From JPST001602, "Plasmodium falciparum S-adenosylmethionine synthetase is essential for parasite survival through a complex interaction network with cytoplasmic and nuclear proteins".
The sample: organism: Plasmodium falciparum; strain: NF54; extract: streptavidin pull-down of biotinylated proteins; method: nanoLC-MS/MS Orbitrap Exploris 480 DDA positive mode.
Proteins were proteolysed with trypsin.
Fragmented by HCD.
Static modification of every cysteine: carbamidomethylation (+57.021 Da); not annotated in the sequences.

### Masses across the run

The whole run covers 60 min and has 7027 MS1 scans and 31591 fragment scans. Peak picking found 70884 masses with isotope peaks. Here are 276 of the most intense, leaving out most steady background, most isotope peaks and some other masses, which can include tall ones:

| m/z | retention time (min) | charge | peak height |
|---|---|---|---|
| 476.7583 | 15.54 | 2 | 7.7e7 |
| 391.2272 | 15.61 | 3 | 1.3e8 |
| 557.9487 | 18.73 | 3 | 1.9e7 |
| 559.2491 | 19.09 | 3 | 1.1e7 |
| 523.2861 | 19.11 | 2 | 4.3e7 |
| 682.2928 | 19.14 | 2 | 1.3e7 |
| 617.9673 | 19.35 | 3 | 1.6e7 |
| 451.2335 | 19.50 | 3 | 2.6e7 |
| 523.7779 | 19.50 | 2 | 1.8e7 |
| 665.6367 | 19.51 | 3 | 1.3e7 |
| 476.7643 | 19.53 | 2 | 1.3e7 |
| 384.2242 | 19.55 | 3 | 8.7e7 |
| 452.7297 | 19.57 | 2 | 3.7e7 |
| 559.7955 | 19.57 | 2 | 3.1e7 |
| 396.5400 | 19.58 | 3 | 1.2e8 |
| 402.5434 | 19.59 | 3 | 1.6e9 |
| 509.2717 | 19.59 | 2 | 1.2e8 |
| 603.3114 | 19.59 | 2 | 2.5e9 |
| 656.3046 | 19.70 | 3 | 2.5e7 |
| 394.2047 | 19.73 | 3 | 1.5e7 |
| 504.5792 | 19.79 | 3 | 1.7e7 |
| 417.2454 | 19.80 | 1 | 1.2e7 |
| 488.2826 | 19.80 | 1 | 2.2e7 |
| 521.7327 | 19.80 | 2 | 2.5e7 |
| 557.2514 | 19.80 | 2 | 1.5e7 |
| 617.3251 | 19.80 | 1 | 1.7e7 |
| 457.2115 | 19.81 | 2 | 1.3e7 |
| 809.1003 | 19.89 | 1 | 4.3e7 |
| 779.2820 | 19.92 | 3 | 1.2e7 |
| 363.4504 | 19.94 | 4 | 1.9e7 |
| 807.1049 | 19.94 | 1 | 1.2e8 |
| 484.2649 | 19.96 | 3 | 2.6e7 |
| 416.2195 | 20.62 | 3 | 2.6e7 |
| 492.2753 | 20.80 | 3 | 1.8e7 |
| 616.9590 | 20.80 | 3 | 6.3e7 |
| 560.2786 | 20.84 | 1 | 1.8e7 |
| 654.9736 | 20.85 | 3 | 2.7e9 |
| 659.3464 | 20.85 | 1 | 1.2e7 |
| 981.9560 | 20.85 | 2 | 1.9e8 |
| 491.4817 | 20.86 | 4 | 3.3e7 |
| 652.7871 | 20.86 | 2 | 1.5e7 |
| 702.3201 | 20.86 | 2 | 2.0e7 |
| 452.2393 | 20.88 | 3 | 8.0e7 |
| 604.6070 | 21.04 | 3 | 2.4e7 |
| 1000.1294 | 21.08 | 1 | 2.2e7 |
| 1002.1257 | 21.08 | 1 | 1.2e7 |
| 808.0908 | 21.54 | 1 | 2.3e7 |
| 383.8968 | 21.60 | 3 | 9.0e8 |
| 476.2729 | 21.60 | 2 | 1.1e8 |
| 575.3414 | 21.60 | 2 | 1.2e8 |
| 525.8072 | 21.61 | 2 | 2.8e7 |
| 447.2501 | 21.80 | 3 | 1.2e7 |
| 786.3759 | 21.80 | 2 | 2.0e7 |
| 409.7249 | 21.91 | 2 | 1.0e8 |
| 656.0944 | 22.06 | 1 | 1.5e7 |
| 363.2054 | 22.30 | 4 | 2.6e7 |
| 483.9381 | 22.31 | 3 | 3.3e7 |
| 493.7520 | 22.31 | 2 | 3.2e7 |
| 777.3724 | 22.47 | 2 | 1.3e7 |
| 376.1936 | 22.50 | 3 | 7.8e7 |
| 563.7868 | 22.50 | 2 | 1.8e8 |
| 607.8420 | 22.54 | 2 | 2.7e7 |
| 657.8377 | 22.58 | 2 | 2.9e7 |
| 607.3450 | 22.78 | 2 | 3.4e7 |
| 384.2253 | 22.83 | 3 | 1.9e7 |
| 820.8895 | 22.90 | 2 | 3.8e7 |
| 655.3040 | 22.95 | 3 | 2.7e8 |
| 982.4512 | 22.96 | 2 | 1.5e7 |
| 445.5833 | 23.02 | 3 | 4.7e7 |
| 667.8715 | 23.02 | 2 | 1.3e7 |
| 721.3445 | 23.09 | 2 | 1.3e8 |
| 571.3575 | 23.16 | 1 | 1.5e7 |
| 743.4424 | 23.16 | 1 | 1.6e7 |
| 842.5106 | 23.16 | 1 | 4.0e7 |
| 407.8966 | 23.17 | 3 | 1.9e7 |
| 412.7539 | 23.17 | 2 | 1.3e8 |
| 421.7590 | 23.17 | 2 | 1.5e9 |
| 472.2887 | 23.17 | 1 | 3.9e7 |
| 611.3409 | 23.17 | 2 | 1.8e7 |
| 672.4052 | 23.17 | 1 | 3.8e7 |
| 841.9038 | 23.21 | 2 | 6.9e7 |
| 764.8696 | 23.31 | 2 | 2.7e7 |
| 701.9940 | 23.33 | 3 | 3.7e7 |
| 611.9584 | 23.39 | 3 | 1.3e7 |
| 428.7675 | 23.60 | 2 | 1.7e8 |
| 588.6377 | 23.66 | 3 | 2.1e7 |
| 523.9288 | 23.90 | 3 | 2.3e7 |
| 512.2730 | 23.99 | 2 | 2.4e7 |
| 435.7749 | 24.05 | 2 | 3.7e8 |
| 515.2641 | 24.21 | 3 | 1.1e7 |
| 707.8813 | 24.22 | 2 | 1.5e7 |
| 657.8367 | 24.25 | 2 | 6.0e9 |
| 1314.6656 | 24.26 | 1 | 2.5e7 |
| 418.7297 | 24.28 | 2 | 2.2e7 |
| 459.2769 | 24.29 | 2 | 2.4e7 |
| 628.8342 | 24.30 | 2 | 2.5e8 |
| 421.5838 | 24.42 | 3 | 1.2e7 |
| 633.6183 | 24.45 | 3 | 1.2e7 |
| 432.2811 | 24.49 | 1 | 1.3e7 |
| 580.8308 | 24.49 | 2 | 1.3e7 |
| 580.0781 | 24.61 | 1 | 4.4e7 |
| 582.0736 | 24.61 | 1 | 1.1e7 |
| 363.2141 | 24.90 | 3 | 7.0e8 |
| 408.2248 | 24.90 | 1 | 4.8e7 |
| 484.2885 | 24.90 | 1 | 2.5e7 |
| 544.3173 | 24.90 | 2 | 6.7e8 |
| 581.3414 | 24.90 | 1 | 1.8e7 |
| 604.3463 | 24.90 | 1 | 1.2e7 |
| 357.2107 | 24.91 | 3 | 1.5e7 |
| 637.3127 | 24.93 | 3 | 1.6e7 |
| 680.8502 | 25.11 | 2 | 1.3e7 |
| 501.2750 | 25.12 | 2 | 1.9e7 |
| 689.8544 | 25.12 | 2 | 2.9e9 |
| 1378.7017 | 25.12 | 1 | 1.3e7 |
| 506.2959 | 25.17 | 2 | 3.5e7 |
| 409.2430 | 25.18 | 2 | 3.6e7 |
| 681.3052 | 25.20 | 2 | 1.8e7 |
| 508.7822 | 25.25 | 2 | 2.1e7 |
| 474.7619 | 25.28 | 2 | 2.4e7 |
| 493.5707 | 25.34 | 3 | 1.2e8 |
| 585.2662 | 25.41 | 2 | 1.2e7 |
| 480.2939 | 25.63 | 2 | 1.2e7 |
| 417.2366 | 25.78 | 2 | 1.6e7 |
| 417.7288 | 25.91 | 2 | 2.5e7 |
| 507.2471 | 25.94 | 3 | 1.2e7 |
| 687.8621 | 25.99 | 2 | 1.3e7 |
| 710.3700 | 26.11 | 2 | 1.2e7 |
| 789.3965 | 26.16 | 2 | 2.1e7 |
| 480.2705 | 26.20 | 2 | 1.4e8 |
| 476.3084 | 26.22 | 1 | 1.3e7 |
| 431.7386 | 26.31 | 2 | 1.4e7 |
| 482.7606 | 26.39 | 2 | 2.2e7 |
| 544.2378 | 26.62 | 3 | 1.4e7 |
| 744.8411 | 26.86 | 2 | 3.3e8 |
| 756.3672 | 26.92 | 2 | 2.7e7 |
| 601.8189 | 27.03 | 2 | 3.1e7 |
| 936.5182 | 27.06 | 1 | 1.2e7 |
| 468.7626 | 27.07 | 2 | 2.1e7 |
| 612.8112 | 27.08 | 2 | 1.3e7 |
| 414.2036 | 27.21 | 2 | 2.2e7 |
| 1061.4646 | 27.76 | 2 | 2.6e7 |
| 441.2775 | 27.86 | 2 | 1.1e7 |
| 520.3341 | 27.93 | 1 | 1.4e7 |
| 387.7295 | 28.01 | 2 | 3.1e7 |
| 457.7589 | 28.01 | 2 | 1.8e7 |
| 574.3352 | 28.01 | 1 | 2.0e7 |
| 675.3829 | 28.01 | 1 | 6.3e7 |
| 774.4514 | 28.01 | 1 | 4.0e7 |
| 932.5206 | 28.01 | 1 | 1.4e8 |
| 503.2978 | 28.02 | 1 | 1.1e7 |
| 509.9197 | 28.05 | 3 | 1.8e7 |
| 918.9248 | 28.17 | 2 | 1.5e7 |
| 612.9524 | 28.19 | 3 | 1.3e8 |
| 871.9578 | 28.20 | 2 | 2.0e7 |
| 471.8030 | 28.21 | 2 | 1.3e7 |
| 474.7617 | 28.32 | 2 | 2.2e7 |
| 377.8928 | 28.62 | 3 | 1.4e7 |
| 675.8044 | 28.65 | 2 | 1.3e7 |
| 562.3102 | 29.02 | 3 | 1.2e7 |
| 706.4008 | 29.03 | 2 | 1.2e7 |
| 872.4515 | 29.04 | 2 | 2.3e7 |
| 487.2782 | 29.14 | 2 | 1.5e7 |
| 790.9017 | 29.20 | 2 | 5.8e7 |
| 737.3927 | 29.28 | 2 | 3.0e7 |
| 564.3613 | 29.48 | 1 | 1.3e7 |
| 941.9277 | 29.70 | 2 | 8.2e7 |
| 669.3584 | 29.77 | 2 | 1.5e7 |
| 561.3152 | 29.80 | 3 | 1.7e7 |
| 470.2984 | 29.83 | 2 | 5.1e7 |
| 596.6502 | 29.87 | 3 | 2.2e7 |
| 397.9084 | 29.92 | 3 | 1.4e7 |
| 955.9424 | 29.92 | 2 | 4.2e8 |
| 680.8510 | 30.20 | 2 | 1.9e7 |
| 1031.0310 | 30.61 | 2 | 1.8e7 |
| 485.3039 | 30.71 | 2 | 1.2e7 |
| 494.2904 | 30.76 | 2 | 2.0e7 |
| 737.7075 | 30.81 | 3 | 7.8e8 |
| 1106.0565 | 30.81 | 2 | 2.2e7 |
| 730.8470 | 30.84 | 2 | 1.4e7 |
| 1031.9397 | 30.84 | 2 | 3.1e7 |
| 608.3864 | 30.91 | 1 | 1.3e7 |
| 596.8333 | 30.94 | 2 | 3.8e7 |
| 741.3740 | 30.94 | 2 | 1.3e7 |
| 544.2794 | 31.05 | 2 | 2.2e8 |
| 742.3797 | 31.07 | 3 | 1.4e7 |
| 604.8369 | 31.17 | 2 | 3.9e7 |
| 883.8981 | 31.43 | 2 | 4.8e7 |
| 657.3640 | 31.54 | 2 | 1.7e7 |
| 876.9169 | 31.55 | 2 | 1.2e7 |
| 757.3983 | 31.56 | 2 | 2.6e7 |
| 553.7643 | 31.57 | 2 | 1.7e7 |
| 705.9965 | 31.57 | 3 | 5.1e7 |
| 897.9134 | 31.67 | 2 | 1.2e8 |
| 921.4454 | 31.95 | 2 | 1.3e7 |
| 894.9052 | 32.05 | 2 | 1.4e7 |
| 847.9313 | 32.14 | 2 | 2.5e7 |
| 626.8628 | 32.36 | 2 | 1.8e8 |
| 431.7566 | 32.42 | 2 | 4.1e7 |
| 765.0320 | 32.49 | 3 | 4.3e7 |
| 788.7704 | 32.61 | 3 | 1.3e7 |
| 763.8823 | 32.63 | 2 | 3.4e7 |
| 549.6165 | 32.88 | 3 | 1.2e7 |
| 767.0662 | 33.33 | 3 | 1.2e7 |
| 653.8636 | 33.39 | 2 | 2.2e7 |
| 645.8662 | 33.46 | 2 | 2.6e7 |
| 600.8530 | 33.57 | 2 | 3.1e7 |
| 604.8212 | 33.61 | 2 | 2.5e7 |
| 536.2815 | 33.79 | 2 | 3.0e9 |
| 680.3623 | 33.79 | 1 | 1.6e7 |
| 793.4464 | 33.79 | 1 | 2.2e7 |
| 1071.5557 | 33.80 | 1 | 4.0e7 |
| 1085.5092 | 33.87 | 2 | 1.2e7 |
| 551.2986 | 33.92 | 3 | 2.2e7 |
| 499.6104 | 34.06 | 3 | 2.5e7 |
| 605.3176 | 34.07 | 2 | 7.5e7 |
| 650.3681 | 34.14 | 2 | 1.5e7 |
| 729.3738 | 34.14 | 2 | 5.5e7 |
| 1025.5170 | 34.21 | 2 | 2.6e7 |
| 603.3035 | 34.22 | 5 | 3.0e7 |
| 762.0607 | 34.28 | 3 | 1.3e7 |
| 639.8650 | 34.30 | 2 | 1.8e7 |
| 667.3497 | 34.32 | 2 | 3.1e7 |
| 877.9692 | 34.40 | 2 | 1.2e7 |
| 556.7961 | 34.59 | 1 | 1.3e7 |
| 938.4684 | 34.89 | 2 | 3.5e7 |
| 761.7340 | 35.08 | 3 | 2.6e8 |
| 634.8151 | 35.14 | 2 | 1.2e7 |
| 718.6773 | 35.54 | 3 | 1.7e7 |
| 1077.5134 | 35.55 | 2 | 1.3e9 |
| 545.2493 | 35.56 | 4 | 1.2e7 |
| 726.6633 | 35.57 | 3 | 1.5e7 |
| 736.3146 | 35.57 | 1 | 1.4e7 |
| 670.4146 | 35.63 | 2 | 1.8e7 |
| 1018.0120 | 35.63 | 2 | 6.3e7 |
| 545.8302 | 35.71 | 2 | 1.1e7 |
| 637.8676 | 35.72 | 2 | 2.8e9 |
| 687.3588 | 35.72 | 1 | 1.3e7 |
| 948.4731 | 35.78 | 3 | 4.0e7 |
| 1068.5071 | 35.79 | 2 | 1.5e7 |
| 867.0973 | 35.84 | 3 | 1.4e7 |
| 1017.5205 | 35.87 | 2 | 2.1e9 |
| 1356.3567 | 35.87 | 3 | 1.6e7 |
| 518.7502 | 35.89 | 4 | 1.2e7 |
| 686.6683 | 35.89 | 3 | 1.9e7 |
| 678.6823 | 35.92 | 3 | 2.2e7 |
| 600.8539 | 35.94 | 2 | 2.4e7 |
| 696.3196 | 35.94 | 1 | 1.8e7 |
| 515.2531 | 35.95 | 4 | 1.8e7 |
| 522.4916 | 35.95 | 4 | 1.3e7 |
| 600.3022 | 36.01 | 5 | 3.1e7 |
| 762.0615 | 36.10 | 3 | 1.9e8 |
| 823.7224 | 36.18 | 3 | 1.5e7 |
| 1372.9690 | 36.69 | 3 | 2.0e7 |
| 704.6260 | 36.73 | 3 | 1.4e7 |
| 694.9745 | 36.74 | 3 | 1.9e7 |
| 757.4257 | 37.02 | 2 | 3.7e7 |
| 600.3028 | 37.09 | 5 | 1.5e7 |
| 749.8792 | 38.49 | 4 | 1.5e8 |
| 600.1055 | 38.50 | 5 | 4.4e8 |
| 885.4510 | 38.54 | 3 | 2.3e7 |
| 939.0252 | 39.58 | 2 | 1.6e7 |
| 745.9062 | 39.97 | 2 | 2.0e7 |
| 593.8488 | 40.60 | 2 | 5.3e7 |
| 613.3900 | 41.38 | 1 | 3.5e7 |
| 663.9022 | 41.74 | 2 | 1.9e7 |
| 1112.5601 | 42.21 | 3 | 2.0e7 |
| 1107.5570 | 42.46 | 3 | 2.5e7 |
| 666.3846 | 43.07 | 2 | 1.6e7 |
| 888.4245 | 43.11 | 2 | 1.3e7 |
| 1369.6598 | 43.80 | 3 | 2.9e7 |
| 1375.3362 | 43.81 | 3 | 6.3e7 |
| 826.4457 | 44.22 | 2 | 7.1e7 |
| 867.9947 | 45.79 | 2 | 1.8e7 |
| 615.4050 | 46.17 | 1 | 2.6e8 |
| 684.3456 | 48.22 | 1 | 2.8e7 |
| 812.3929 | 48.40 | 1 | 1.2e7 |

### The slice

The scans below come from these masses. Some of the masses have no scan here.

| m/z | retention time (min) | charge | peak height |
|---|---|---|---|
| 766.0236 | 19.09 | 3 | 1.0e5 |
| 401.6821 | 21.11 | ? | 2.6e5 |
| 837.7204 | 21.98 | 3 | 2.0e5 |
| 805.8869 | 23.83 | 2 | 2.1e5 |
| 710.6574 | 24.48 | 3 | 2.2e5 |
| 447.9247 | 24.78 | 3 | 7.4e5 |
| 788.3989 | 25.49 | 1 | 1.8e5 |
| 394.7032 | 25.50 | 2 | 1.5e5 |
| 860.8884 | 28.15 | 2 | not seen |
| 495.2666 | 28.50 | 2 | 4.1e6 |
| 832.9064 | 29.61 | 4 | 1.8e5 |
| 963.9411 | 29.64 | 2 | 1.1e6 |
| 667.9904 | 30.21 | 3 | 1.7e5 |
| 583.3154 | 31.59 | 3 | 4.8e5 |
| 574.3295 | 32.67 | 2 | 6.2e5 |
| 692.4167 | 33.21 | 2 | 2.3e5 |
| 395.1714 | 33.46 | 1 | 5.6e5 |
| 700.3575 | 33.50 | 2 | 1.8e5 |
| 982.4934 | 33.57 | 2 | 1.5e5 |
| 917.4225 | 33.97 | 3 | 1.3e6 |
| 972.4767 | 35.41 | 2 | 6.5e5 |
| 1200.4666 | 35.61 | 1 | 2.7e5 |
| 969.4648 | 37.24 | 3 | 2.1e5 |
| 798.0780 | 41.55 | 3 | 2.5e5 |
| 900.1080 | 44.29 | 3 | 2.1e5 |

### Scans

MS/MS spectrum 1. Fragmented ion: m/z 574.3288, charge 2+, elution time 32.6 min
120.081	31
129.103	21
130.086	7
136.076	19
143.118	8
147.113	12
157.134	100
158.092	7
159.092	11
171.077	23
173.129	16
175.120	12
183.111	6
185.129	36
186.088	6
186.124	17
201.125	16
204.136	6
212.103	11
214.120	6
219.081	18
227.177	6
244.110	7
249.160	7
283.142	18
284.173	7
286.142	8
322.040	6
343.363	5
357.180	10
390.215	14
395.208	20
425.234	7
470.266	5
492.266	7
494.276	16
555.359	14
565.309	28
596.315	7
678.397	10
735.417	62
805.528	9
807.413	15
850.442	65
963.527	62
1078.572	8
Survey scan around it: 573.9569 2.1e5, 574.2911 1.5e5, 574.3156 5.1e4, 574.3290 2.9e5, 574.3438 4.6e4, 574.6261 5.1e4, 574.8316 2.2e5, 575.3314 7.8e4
Candidate peptides:
  AILN(deam)GLAVGYR (0.99)
Ion assignments:
m/z 175.120: y1
m/z 395.208: y3
m/z 494.276: y4
m/z 565.309: y5
m/z 678.397: y6
m/z 735.417: y7
m/z 850.442: y8
m/z 963.527: y9
m/z 185.129: b2
m/z 470.266: b5
m/z 158.092: y1-NH3
m/z 157.134: a2
m/z 227.177: int. IL
m/z 286.142: int. LN(deam)G
m/z 357.180: int. N(deam)GLA
m/z 136.076: immonium Y

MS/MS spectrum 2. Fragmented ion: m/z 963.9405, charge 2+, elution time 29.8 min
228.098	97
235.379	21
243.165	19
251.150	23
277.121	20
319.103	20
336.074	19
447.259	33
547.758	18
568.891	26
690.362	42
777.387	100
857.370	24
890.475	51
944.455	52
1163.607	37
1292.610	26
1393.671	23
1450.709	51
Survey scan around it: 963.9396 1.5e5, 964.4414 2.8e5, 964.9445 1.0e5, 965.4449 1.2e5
Candidate peptides:
  TCGSDENTATLAKDKCR (0.55)
Ion assignments:
m/z 890.475: y7
m/z 1163.607: y10
m/z 319.103: b3

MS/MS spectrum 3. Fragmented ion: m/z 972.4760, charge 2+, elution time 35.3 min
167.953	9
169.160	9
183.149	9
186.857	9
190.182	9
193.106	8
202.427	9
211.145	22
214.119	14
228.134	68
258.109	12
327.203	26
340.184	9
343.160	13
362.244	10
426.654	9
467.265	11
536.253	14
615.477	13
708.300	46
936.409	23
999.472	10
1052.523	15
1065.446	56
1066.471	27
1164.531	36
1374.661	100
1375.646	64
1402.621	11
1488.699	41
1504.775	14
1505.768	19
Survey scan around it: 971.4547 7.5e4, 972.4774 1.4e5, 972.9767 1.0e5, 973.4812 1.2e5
Candidate peptides:
  INVENPIVELDGDEMTR (0.99)
Ion assignments:
m/z 536.253: y4
m/z 708.300: y6
m/z 936.409: y8
m/z 1065.446: y9
m/z 1164.531: y10
m/z 1374.661: y12
m/z 1488.699: y13
m/z 228.134: b2
m/z 327.203: b3
m/z 183.149: int. PI-CO
m/z 211.145: int. PI
m/z 214.119: int. NV
m/z 343.160: int. NVE

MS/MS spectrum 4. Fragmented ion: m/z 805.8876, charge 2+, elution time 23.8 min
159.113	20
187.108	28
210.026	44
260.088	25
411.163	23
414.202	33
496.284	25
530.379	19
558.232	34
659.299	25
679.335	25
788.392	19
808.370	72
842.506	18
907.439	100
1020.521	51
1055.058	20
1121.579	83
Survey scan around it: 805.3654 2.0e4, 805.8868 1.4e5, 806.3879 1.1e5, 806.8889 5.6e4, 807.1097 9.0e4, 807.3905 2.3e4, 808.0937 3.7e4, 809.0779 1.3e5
Candidate peptides:
  VSDGMTLVETNSETK (0.90)
Ion assignments:
m/z 679.335: y6
m/z 808.370: y7
m/z 907.439: y8
m/z 1020.521: y9
m/z 1121.579: y10
m/z 187.108: b2
m/z 159.113: a2
m/z 260.088: int. SDG

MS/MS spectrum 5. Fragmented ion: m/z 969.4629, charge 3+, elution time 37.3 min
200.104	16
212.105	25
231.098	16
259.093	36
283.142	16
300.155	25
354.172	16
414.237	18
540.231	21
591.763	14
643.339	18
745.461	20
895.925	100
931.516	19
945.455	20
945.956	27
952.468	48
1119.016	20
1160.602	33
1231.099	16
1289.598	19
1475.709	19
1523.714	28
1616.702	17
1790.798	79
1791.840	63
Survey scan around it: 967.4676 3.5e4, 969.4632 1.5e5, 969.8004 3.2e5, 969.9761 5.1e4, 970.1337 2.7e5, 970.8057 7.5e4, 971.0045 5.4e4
Candidate peptides:
  EELGELFAQVPSMGEEGGDADLSIEKR (0.90)
Ion assignments:
m/z 745.461: y6
m/z 931.516: y8
m/z 1160.602: y11
m/z 1475.709: y14
m/z 1790.798: y17
m/z 895.925: y17++
m/z 945.455: y18++
m/z 259.093: b2
m/z 1231.099: y23-NH3++
m/z 354.172: b3-H2O
m/z 540.231: b5-H2O
m/z 231.098: a2
m/z 200.104: int. AQ
m/z 300.155: int. ELG
m/z 945.956: y18++ M+1

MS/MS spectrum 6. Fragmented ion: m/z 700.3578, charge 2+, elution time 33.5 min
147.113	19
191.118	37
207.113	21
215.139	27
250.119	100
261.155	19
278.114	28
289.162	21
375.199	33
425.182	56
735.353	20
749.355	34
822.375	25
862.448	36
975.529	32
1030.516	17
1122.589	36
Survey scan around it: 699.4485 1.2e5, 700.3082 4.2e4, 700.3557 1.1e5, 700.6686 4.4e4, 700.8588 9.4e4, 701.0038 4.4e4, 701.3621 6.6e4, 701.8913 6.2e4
Candidate peptides:
  NYFLICTLNNK (0.99)
Ion assignments:
m/z 147.113: y1
m/z 261.155: y2
m/z 375.199: y3
m/z 749.355: y6
m/z 862.448: y7
m/z 975.529: y8
m/z 1122.589: y9
m/z 278.114: b2
m/z 425.182: b3
m/z 250.119: a2
m/z 215.139: int. TL

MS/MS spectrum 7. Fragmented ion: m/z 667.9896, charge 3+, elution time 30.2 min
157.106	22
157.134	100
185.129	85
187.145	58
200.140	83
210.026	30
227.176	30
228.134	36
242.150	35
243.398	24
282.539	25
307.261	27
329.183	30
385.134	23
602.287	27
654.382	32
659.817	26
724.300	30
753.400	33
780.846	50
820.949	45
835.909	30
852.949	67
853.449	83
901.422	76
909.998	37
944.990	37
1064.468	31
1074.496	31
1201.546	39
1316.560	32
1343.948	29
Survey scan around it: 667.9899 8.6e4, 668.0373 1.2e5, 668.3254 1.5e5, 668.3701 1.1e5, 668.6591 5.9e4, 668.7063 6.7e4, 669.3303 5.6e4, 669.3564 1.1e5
Candidate peptides:
  LTNIIMDHYNNTFYSR (0.90)
Ion assignments:
m/z 901.422: y7
m/z 1064.468: y8
m/z 1201.546: y9
m/z 1316.560: y10
m/z 724.300: y11++
m/z 780.846: y12++
m/z 329.183: b3
m/z 157.106: y1-H2O
m/z 187.145: a2

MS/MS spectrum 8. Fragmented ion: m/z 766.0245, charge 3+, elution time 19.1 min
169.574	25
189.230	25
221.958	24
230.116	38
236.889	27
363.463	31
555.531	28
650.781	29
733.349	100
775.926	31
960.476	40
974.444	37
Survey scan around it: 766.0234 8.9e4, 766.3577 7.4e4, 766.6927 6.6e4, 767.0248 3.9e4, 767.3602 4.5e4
Candidate peptides:
  TQEMKNEICTTNISNEQQK (0.60)
Ion assignments:
m/z 733.349: y6
m/z 960.476: y8
m/z 230.116: b2
m/z 974.444: b8

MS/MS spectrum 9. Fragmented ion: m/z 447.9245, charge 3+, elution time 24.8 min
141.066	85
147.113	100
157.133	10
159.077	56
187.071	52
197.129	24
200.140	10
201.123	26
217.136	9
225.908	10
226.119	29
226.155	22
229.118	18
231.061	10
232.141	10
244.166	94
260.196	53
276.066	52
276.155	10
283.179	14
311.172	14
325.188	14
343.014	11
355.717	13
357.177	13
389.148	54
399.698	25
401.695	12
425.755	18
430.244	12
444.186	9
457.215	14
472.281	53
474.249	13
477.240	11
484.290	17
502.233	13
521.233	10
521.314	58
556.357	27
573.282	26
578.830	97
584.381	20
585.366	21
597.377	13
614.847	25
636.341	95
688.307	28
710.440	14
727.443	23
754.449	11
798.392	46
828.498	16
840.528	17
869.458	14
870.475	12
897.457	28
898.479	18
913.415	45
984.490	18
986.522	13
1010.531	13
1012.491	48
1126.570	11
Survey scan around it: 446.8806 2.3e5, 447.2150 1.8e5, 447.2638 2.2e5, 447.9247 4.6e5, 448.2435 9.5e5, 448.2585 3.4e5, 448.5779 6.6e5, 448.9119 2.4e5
Candidate peptides:
  ICDLIQNKIPK (0.98)
Ion assignments:
m/z 147.113: y1
m/z 244.166: y2
m/z 727.443: y6
m/z 840.528: y7
m/z 614.847: y10++
m/z 389.148: b3
m/z 502.233: b4
m/z 226.155: y2-H2O
m/z 355.717: y6-NH3++

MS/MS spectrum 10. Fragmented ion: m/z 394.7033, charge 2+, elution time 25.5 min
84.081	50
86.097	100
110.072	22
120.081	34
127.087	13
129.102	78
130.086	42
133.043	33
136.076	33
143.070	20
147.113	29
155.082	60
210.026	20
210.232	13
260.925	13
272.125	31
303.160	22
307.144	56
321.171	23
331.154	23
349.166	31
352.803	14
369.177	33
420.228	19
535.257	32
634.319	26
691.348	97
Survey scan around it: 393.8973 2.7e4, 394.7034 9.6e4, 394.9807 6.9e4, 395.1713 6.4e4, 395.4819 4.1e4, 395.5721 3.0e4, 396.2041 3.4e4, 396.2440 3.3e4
Candidate peptides:
  PGVDLCK (0.99)
Ion assignments:
m/z 147.113: y1
m/z 307.144: y2
m/z 420.228: y3
m/z 535.257: y4
m/z 634.319: y5
m/z 691.348: y6
m/z 155.082: b2
m/z 369.177: b4
m/z 129.102: y1-H2O
m/z 130.086: y1-NH3
m/z 127.087: a2
m/z 272.125: int. GVD
m/z 84.081: immonium K-NH3
m/z 86.097: immonium L/I
m/z 133.043: immonium C(cam)

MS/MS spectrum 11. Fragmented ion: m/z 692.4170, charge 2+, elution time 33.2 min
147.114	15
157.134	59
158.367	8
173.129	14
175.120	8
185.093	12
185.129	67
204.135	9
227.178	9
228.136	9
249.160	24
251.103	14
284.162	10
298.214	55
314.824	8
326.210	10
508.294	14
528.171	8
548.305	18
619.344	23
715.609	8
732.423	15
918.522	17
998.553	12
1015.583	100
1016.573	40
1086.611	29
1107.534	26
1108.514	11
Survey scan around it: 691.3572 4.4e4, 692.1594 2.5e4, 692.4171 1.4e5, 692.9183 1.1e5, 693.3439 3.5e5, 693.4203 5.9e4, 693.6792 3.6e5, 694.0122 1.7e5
Candidate peptides:
  AIIAPSVLASNISK (0.99)
Ion assignments:
m/z 147.114: y1
m/z 548.305: y5
m/z 619.344: y6
m/z 732.423: y7
m/z 918.522: y9
m/z 1015.583: y10
m/z 508.294: y10++
m/z 1086.611: y11
m/z 185.129: b2
m/z 298.214: b3
m/z 998.553: y10-NH3
m/z 157.134: a2
m/z 185.093: int. PS
m/z 227.178: int. II
m/z 228.136: int. NI
m/z 284.162: int. PSV

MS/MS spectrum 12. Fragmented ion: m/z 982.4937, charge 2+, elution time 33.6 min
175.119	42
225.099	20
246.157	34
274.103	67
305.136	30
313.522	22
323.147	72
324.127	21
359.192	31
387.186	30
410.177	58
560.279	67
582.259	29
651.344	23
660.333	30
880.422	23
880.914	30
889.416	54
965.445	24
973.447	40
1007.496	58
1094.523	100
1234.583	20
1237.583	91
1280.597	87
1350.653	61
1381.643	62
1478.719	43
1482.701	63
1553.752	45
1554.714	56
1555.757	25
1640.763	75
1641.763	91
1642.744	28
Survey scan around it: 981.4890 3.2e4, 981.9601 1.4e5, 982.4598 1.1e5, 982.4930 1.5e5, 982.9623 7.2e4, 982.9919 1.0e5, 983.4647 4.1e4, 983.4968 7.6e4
Candidate peptides:
  TGDIVQINDNGSVTFLDR (0.90)
Ion assignments:
m/z 175.119: y1
m/z 651.344: y5
m/z 1237.583: y11
m/z 1350.653: y12
m/z 1478.719: y13
m/z 274.103: b3
m/z 387.186: b4
m/z 359.192: a4
Probably co-isolated: NAHSATTWSGQYVGGAEAR [z=2] - y2 246.157, b3 323.147, b4 410.177, y6 560.279, b6 582.259, y11 1094.523, y12 1280.597, y13 1381.643, y14 1482.701, y16 1640.763

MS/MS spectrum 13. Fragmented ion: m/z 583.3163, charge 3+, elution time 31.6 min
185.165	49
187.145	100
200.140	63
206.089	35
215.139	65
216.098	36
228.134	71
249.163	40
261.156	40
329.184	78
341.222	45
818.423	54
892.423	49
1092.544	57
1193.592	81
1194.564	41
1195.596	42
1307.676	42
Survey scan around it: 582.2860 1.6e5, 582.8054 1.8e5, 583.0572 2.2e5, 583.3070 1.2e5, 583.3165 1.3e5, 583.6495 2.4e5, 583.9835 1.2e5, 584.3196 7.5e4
Candidate peptides:
  ITNLLTSIEMENKNK (0.90)
Ion assignments:
m/z 261.156: y2
m/z 892.423: y7
m/z 1092.544: y9
m/z 1193.592: y10
m/z 215.139: b2
m/z 329.184: b3
m/z 187.145: a2
m/z 200.140: int. NL-CO
m/z 216.098: int. TN
m/z 228.134: int. NL
m/z 341.222: int. NLL

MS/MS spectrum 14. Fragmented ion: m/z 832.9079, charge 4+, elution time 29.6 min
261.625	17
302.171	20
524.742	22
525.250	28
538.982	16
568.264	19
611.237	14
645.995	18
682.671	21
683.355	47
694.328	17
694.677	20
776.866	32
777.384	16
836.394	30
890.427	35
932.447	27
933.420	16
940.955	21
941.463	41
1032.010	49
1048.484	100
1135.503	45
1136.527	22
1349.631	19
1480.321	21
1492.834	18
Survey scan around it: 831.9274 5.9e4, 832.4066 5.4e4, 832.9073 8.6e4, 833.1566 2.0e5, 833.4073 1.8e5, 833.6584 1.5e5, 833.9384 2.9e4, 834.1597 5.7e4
Candidate peptides:
  NCDLNKNLEGHTGVLNTVTISPDGSLCASGGK (0.90)
Ion assignments:
m/z 836.394: y9
m/z 1048.484: y11
m/z 524.742: y11++
m/z 1135.503: y12
m/z 568.264: y12++
m/z 1349.631: y14
m/z 776.866: b14++
m/z 890.427: b16++
m/z 940.955: b17++
m/z 694.328: b19+++
m/z 933.420: y10-H2O
m/z 932.447: b17-NH3++
m/z 1032.010: b19-H2O++
m/z 302.171: int. TVT
m/z 941.463: b17++ M+1

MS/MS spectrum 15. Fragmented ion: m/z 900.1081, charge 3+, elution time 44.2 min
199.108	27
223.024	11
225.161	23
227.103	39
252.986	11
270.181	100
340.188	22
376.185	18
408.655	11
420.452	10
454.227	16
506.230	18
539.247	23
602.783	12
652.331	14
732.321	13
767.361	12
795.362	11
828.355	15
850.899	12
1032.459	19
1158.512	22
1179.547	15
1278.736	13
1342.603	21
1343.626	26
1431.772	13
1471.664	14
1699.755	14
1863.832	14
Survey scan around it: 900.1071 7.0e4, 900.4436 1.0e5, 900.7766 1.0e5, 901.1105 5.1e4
Candidate peptides:
  GLVLPELNYDLEYFNEHLYNDK (0.90)
Ion assignments:
m/z 376.185: y3
m/z 539.247: y4
m/z 652.331: y5
m/z 1032.459: y8
m/z 1179.547: y9
m/z 1342.603: y10
m/z 1471.664: y11
m/z 1699.755: y13
m/z 1158.512: y18++
m/z 270.181: b3
m/z 199.108: int. PE-CO
m/z 227.103: int. PE
m/z 340.188: int. LPE
m/z 454.227: int. PELN
m/z 732.321: int. PELNYD

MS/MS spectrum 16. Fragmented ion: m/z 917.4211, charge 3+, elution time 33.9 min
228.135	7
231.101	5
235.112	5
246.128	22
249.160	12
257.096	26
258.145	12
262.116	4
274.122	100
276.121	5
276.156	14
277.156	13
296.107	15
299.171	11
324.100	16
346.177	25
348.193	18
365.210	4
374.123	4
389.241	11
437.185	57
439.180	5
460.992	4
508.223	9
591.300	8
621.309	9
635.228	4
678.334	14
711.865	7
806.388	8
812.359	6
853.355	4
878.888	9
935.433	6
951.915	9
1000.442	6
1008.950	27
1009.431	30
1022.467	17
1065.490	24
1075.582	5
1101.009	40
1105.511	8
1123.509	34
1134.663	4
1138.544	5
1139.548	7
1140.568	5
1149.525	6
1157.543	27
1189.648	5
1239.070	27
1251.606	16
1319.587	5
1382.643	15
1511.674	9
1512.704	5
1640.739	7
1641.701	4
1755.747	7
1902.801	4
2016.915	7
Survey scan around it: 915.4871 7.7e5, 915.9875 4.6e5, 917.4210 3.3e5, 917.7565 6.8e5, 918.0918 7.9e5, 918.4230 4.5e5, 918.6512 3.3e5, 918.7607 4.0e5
Candidate peptides:
  LCYIALNFDEEMKTSEQSSDIEK (0.99)
Ion assignments:
m/z 276.156: y2
m/z 389.241: y3
m/z 591.300: y5
m/z 678.334: y6
m/z 806.388: y7
m/z 935.433: y8
m/z 1022.467: y9
m/z 1123.509: y10
m/z 1251.606: y11
m/z 1382.643: y12
m/z 1511.674: y13
m/z 1640.739: y14
m/z 1755.747: y15
m/z 1902.801: y16
m/z 951.915: y16++
m/z 1008.950: y17++
m/z 1065.490: y18++
m/z 1101.009: y19++
m/z 1157.543: y20++
m/z 1239.070: y21++
m/z 274.122: b2
m/z 437.185: b3
m/z 621.309: b5
m/z 258.145: y2-H2O
m/z 1105.511: y10-H2O
m/z 812.359: y14-NH3++
m/z 1000.442: y17-NH3++
m/z 246.128: a2
m/z 228.135: int. LN
m/z 249.160: int. YI-CO
m/z 277.156: int. YI
m/z 296.107: int. CY-CO
m/z 299.171: int. ALN
m/z 324.100: int. CY
m/z 348.193: int. YIA
m/z 374.123: int. DEE
m/z 508.223: int. CYIA

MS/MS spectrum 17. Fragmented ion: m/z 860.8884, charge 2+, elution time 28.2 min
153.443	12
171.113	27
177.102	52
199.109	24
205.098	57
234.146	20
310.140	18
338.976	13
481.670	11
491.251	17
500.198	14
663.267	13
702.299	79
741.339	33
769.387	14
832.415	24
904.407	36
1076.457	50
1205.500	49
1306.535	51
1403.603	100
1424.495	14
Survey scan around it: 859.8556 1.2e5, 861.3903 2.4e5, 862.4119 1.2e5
Candidate peptides:
  GFLPTEGDYSYEQSK (0.99)
Ion assignments:
m/z 234.146: y2
m/z 491.251: y4
m/z 741.339: y6
m/z 904.407: y7
m/z 1076.457: y9
m/z 1205.500: y10
m/z 1403.603: y12
m/z 702.299: y12++
m/z 205.098: b2
m/z 177.102: a2
m/z 171.113: int. PT-CO
m/z 199.109: int. PT
m/z 500.198: int. PTEGD
m/z 663.267: int. PTEGDY

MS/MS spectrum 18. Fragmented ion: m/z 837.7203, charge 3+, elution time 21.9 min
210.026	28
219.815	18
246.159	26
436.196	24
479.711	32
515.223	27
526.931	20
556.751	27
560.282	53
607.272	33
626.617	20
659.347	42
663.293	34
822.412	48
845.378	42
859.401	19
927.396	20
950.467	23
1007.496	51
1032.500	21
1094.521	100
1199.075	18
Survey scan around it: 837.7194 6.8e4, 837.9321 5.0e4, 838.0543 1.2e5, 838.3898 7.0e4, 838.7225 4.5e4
Candidate peptides:
  NNYRN(deam)AHSATTWSGQYVGGAEAR (0.50)
  NN(deam)YRNAHSATTWSGQYVGGAEAR (0.25)
  N(deam)NYRNAHSATTWSGQYVGGAEAR (0.20)
The fragments leave the site open.
Ion assignments (top candidate):
m/z 246.159: y2
m/z 560.282: y6
m/z 659.347: y7
m/z 822.412: y8
m/z 950.467: y9
m/z 1007.496: y10
m/z 1094.521: y11
m/z 1199.075: y22++
m/z 663.293: b5
m/z 436.196: b7++
m/z 479.711: b8++
m/z 515.223: b9++
m/z 845.378: b15++
m/z 556.751: b10-H2O++
m/z 607.272: b11-H2O++

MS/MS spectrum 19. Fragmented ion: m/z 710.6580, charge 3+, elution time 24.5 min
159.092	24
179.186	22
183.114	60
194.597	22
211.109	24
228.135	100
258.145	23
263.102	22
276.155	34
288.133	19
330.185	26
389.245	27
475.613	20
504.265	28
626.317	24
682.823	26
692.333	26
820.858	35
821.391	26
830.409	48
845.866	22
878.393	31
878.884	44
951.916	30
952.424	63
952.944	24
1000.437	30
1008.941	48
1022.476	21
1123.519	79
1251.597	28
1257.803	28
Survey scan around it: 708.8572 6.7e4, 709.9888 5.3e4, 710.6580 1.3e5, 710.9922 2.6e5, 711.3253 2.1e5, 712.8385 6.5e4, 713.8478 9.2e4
Relative to scan 16, the neutral mass is about 620.29 Da lighter. Shared peaks include scan 16's y2, y3, y9, y10, y11, y16++ and y17++.
Candidate peptides:
  LNFDEEMKTSEQSSDIEK (0.99)
Ion assignments:
m/z 276.155: y2
m/z 389.245: y3
m/z 504.265: y4
m/z 1022.476: y9
m/z 1123.519: y10
m/z 1251.597: y11
m/z 626.317: y11++
m/z 820.858: y14++
m/z 878.393: y15++
m/z 951.916: y16++
m/z 1008.941: y17++
m/z 228.135: b2
m/z 258.145: y2-H2O
m/z 682.823: y12-H2O++
m/z 1000.437: y17-NH3++
m/z 211.109: b2-NH3
m/z 263.102: int. FD
m/z 952.424: y16++ M+1

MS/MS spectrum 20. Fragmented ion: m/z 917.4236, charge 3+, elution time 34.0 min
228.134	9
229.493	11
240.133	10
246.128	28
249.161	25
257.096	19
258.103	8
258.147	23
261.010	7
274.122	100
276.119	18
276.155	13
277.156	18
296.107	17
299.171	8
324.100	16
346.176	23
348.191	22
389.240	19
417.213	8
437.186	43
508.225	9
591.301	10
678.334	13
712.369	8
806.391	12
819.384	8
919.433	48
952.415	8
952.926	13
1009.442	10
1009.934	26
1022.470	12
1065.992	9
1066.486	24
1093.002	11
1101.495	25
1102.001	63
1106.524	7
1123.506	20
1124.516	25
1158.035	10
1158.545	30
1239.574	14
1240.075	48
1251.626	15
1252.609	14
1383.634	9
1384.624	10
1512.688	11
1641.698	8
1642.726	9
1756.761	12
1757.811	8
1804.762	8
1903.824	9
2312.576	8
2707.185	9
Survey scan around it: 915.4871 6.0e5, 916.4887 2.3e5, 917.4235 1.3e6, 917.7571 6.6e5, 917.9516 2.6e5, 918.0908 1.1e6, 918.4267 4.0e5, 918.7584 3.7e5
The same precursor as scan 16 and at about the same time. The peaks in common include scan 16's b3, y2, y3, y5, y6, y7, y9 and y10.
Candidate peptides:
  LCYIALNFDEEMKTSEQSSDIEK (0.99)
Ion assignments:
m/z 276.155: y2
m/z 389.240: y3
m/z 591.301: y5
m/z 678.334: y6
m/z 806.391: y7
m/z 1022.470: y9
m/z 1123.506: y10
m/z 274.122: b2
m/z 437.186: b3
m/z 1239.574: b10
m/z 258.147: y2-H2O
m/z 246.128: a2
m/z 299.171: int. ALN
m/z 348.191: int. YIA
m/z 508.225: int. CYIA
m/z 1124.516: y10 M+1

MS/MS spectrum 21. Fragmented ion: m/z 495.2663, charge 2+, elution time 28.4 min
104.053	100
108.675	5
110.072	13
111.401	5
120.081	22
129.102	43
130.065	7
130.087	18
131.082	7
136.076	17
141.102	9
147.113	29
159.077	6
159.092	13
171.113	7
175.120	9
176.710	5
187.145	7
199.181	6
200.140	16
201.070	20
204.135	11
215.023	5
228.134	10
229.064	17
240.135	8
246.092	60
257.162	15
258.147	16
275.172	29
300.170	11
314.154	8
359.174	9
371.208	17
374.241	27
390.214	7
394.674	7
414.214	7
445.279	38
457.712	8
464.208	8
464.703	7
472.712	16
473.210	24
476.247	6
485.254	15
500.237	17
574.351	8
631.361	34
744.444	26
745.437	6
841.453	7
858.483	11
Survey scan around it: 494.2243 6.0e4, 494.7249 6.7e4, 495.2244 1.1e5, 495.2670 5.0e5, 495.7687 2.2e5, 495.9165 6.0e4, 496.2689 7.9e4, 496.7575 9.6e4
Candidate peptides:
  MNLWAVQK (0.99)
Ion assignments:
m/z 147.113: y1
m/z 275.172: y2
m/z 374.241: y3
m/z 445.279: y4
m/z 631.361: y5
m/z 744.444: y6
m/z 858.483: y7
m/z 246.092: b2
m/z 359.174: b3
m/z 129.102: y1-H2O
m/z 130.087: y1-NH3
m/z 257.162: y2-H2O
m/z 258.147: y2-NH3
m/z 841.453: y7-NH3
m/z 229.064: b2-NH3
m/z 171.113: int. AV
m/z 200.140: int. NL-CO
m/z 228.134: int. NL
m/z 300.170: int. LW
m/z 371.208: int. LWA
m/z 414.214: int. NLW
m/z 485.254: int. NLWA
m/z 104.053: immonium M
m/z 159.092: immonium W

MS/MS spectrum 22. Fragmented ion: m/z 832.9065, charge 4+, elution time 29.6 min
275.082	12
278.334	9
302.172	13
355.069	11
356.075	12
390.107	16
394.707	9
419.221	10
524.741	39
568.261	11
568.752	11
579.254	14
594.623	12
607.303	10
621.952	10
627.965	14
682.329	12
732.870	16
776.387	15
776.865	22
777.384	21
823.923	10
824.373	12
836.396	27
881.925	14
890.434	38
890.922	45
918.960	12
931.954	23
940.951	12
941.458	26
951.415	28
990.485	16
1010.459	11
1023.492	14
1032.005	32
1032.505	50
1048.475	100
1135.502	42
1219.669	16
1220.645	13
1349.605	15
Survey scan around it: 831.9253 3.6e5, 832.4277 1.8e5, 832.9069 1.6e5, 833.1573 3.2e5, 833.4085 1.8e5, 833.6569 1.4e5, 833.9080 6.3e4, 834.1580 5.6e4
The same precursor as scan 14 and at about the same time. Recurring here: that scan's b14++, b16++, b17++, y9, y11, y11++, y12 and y12++.
Candidate peptides:
  NCDLNKNLEGHTGVLNTVTISPDGSLCASGGK (0.90)
Ion assignments:
m/z 419.221: y5
m/z 579.254: y6
m/z 836.396: y9
m/z 951.415: y10
m/z 1048.475: y11
m/z 524.741: y11++
m/z 1135.502: y12
m/z 568.261: y12++
m/z 275.082: b2
m/z 390.107: b3
m/z 776.865: b14++
m/z 890.434: b16++
m/z 940.951: b17++
m/z 990.485: b18++
m/z 1023.492: b29+++
m/z 881.925: b16-NH3++
m/z 931.954: b17-H2O++
m/z 1032.005: b19-H2O++
m/z 1032.505: b19-NH3++
m/z 302.172: int. TVT
m/z 941.458: b17++ M+1

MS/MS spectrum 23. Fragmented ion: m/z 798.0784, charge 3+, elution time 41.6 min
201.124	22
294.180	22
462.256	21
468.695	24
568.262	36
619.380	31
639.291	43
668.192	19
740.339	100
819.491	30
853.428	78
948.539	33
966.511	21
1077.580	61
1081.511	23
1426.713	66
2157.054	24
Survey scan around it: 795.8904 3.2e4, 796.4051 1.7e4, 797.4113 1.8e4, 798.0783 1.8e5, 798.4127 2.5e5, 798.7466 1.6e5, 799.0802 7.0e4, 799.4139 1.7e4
Candidate peptides:
  KYTLITVEEYADILTACNFK (0.99)
Ion assignments:
m/z 294.180: y2
m/z 639.291: y5
m/z 740.339: y6
m/z 853.428: y7
m/z 966.511: y8
m/z 619.380: b5
m/z 819.491: b7
m/z 948.539: b8
m/z 1077.580: b9
m/z 1426.713: b12
m/z 201.124: int. TV

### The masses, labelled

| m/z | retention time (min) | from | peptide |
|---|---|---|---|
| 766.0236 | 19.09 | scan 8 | TQEMKNEICTTNISNEQQK (uncertain) |
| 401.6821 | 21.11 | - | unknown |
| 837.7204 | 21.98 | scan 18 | NNYRN(deam)AHSATTWSGQYVGGAEAR (site uncertain) |
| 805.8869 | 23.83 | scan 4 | VSDGMTLVETNSETK |
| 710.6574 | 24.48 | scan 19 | LNFDEEMKTSEQSSDIEK |
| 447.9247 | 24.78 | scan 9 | ICDLIQNKIPK |
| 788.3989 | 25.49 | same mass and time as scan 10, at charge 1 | PGVDLCK |
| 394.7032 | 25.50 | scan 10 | PGVDLCK |
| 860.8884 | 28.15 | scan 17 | GFLPTEGDYSYEQSK |
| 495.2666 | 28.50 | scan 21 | MNLWAVQK |
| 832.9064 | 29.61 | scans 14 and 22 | NCDLNKNLEGHTGVLNTVTISPDGSLCASGGK |
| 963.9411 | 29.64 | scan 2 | TCGSDENTATLAKDKCR (uncertain) |
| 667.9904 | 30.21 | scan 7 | LTNIIMDHYNNTFYSR |
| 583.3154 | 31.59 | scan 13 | ITNLLTSIEMENKNK |
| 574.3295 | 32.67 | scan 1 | AILN(deam)GLAVGYR |
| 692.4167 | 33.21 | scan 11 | AIIAPSVLASNISK |
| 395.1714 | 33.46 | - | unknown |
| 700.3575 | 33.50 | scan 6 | NYFLICTLNNK |
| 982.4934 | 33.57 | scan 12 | TGDIVQINDNGSVTFLDR |
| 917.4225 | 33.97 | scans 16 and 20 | LCYIALNFDEEMKTSEQSSDIEK |
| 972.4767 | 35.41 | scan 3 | INVENPIVELDGDEMTR |
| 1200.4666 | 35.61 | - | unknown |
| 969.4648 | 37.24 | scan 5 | EELGELFAQVPSMGEEGGDADLSIEKR |
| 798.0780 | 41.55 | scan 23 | KYTLITVEEYADILTACNFK |
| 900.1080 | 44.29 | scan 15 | GLVLPELNYDLEYFNEHLYNDK |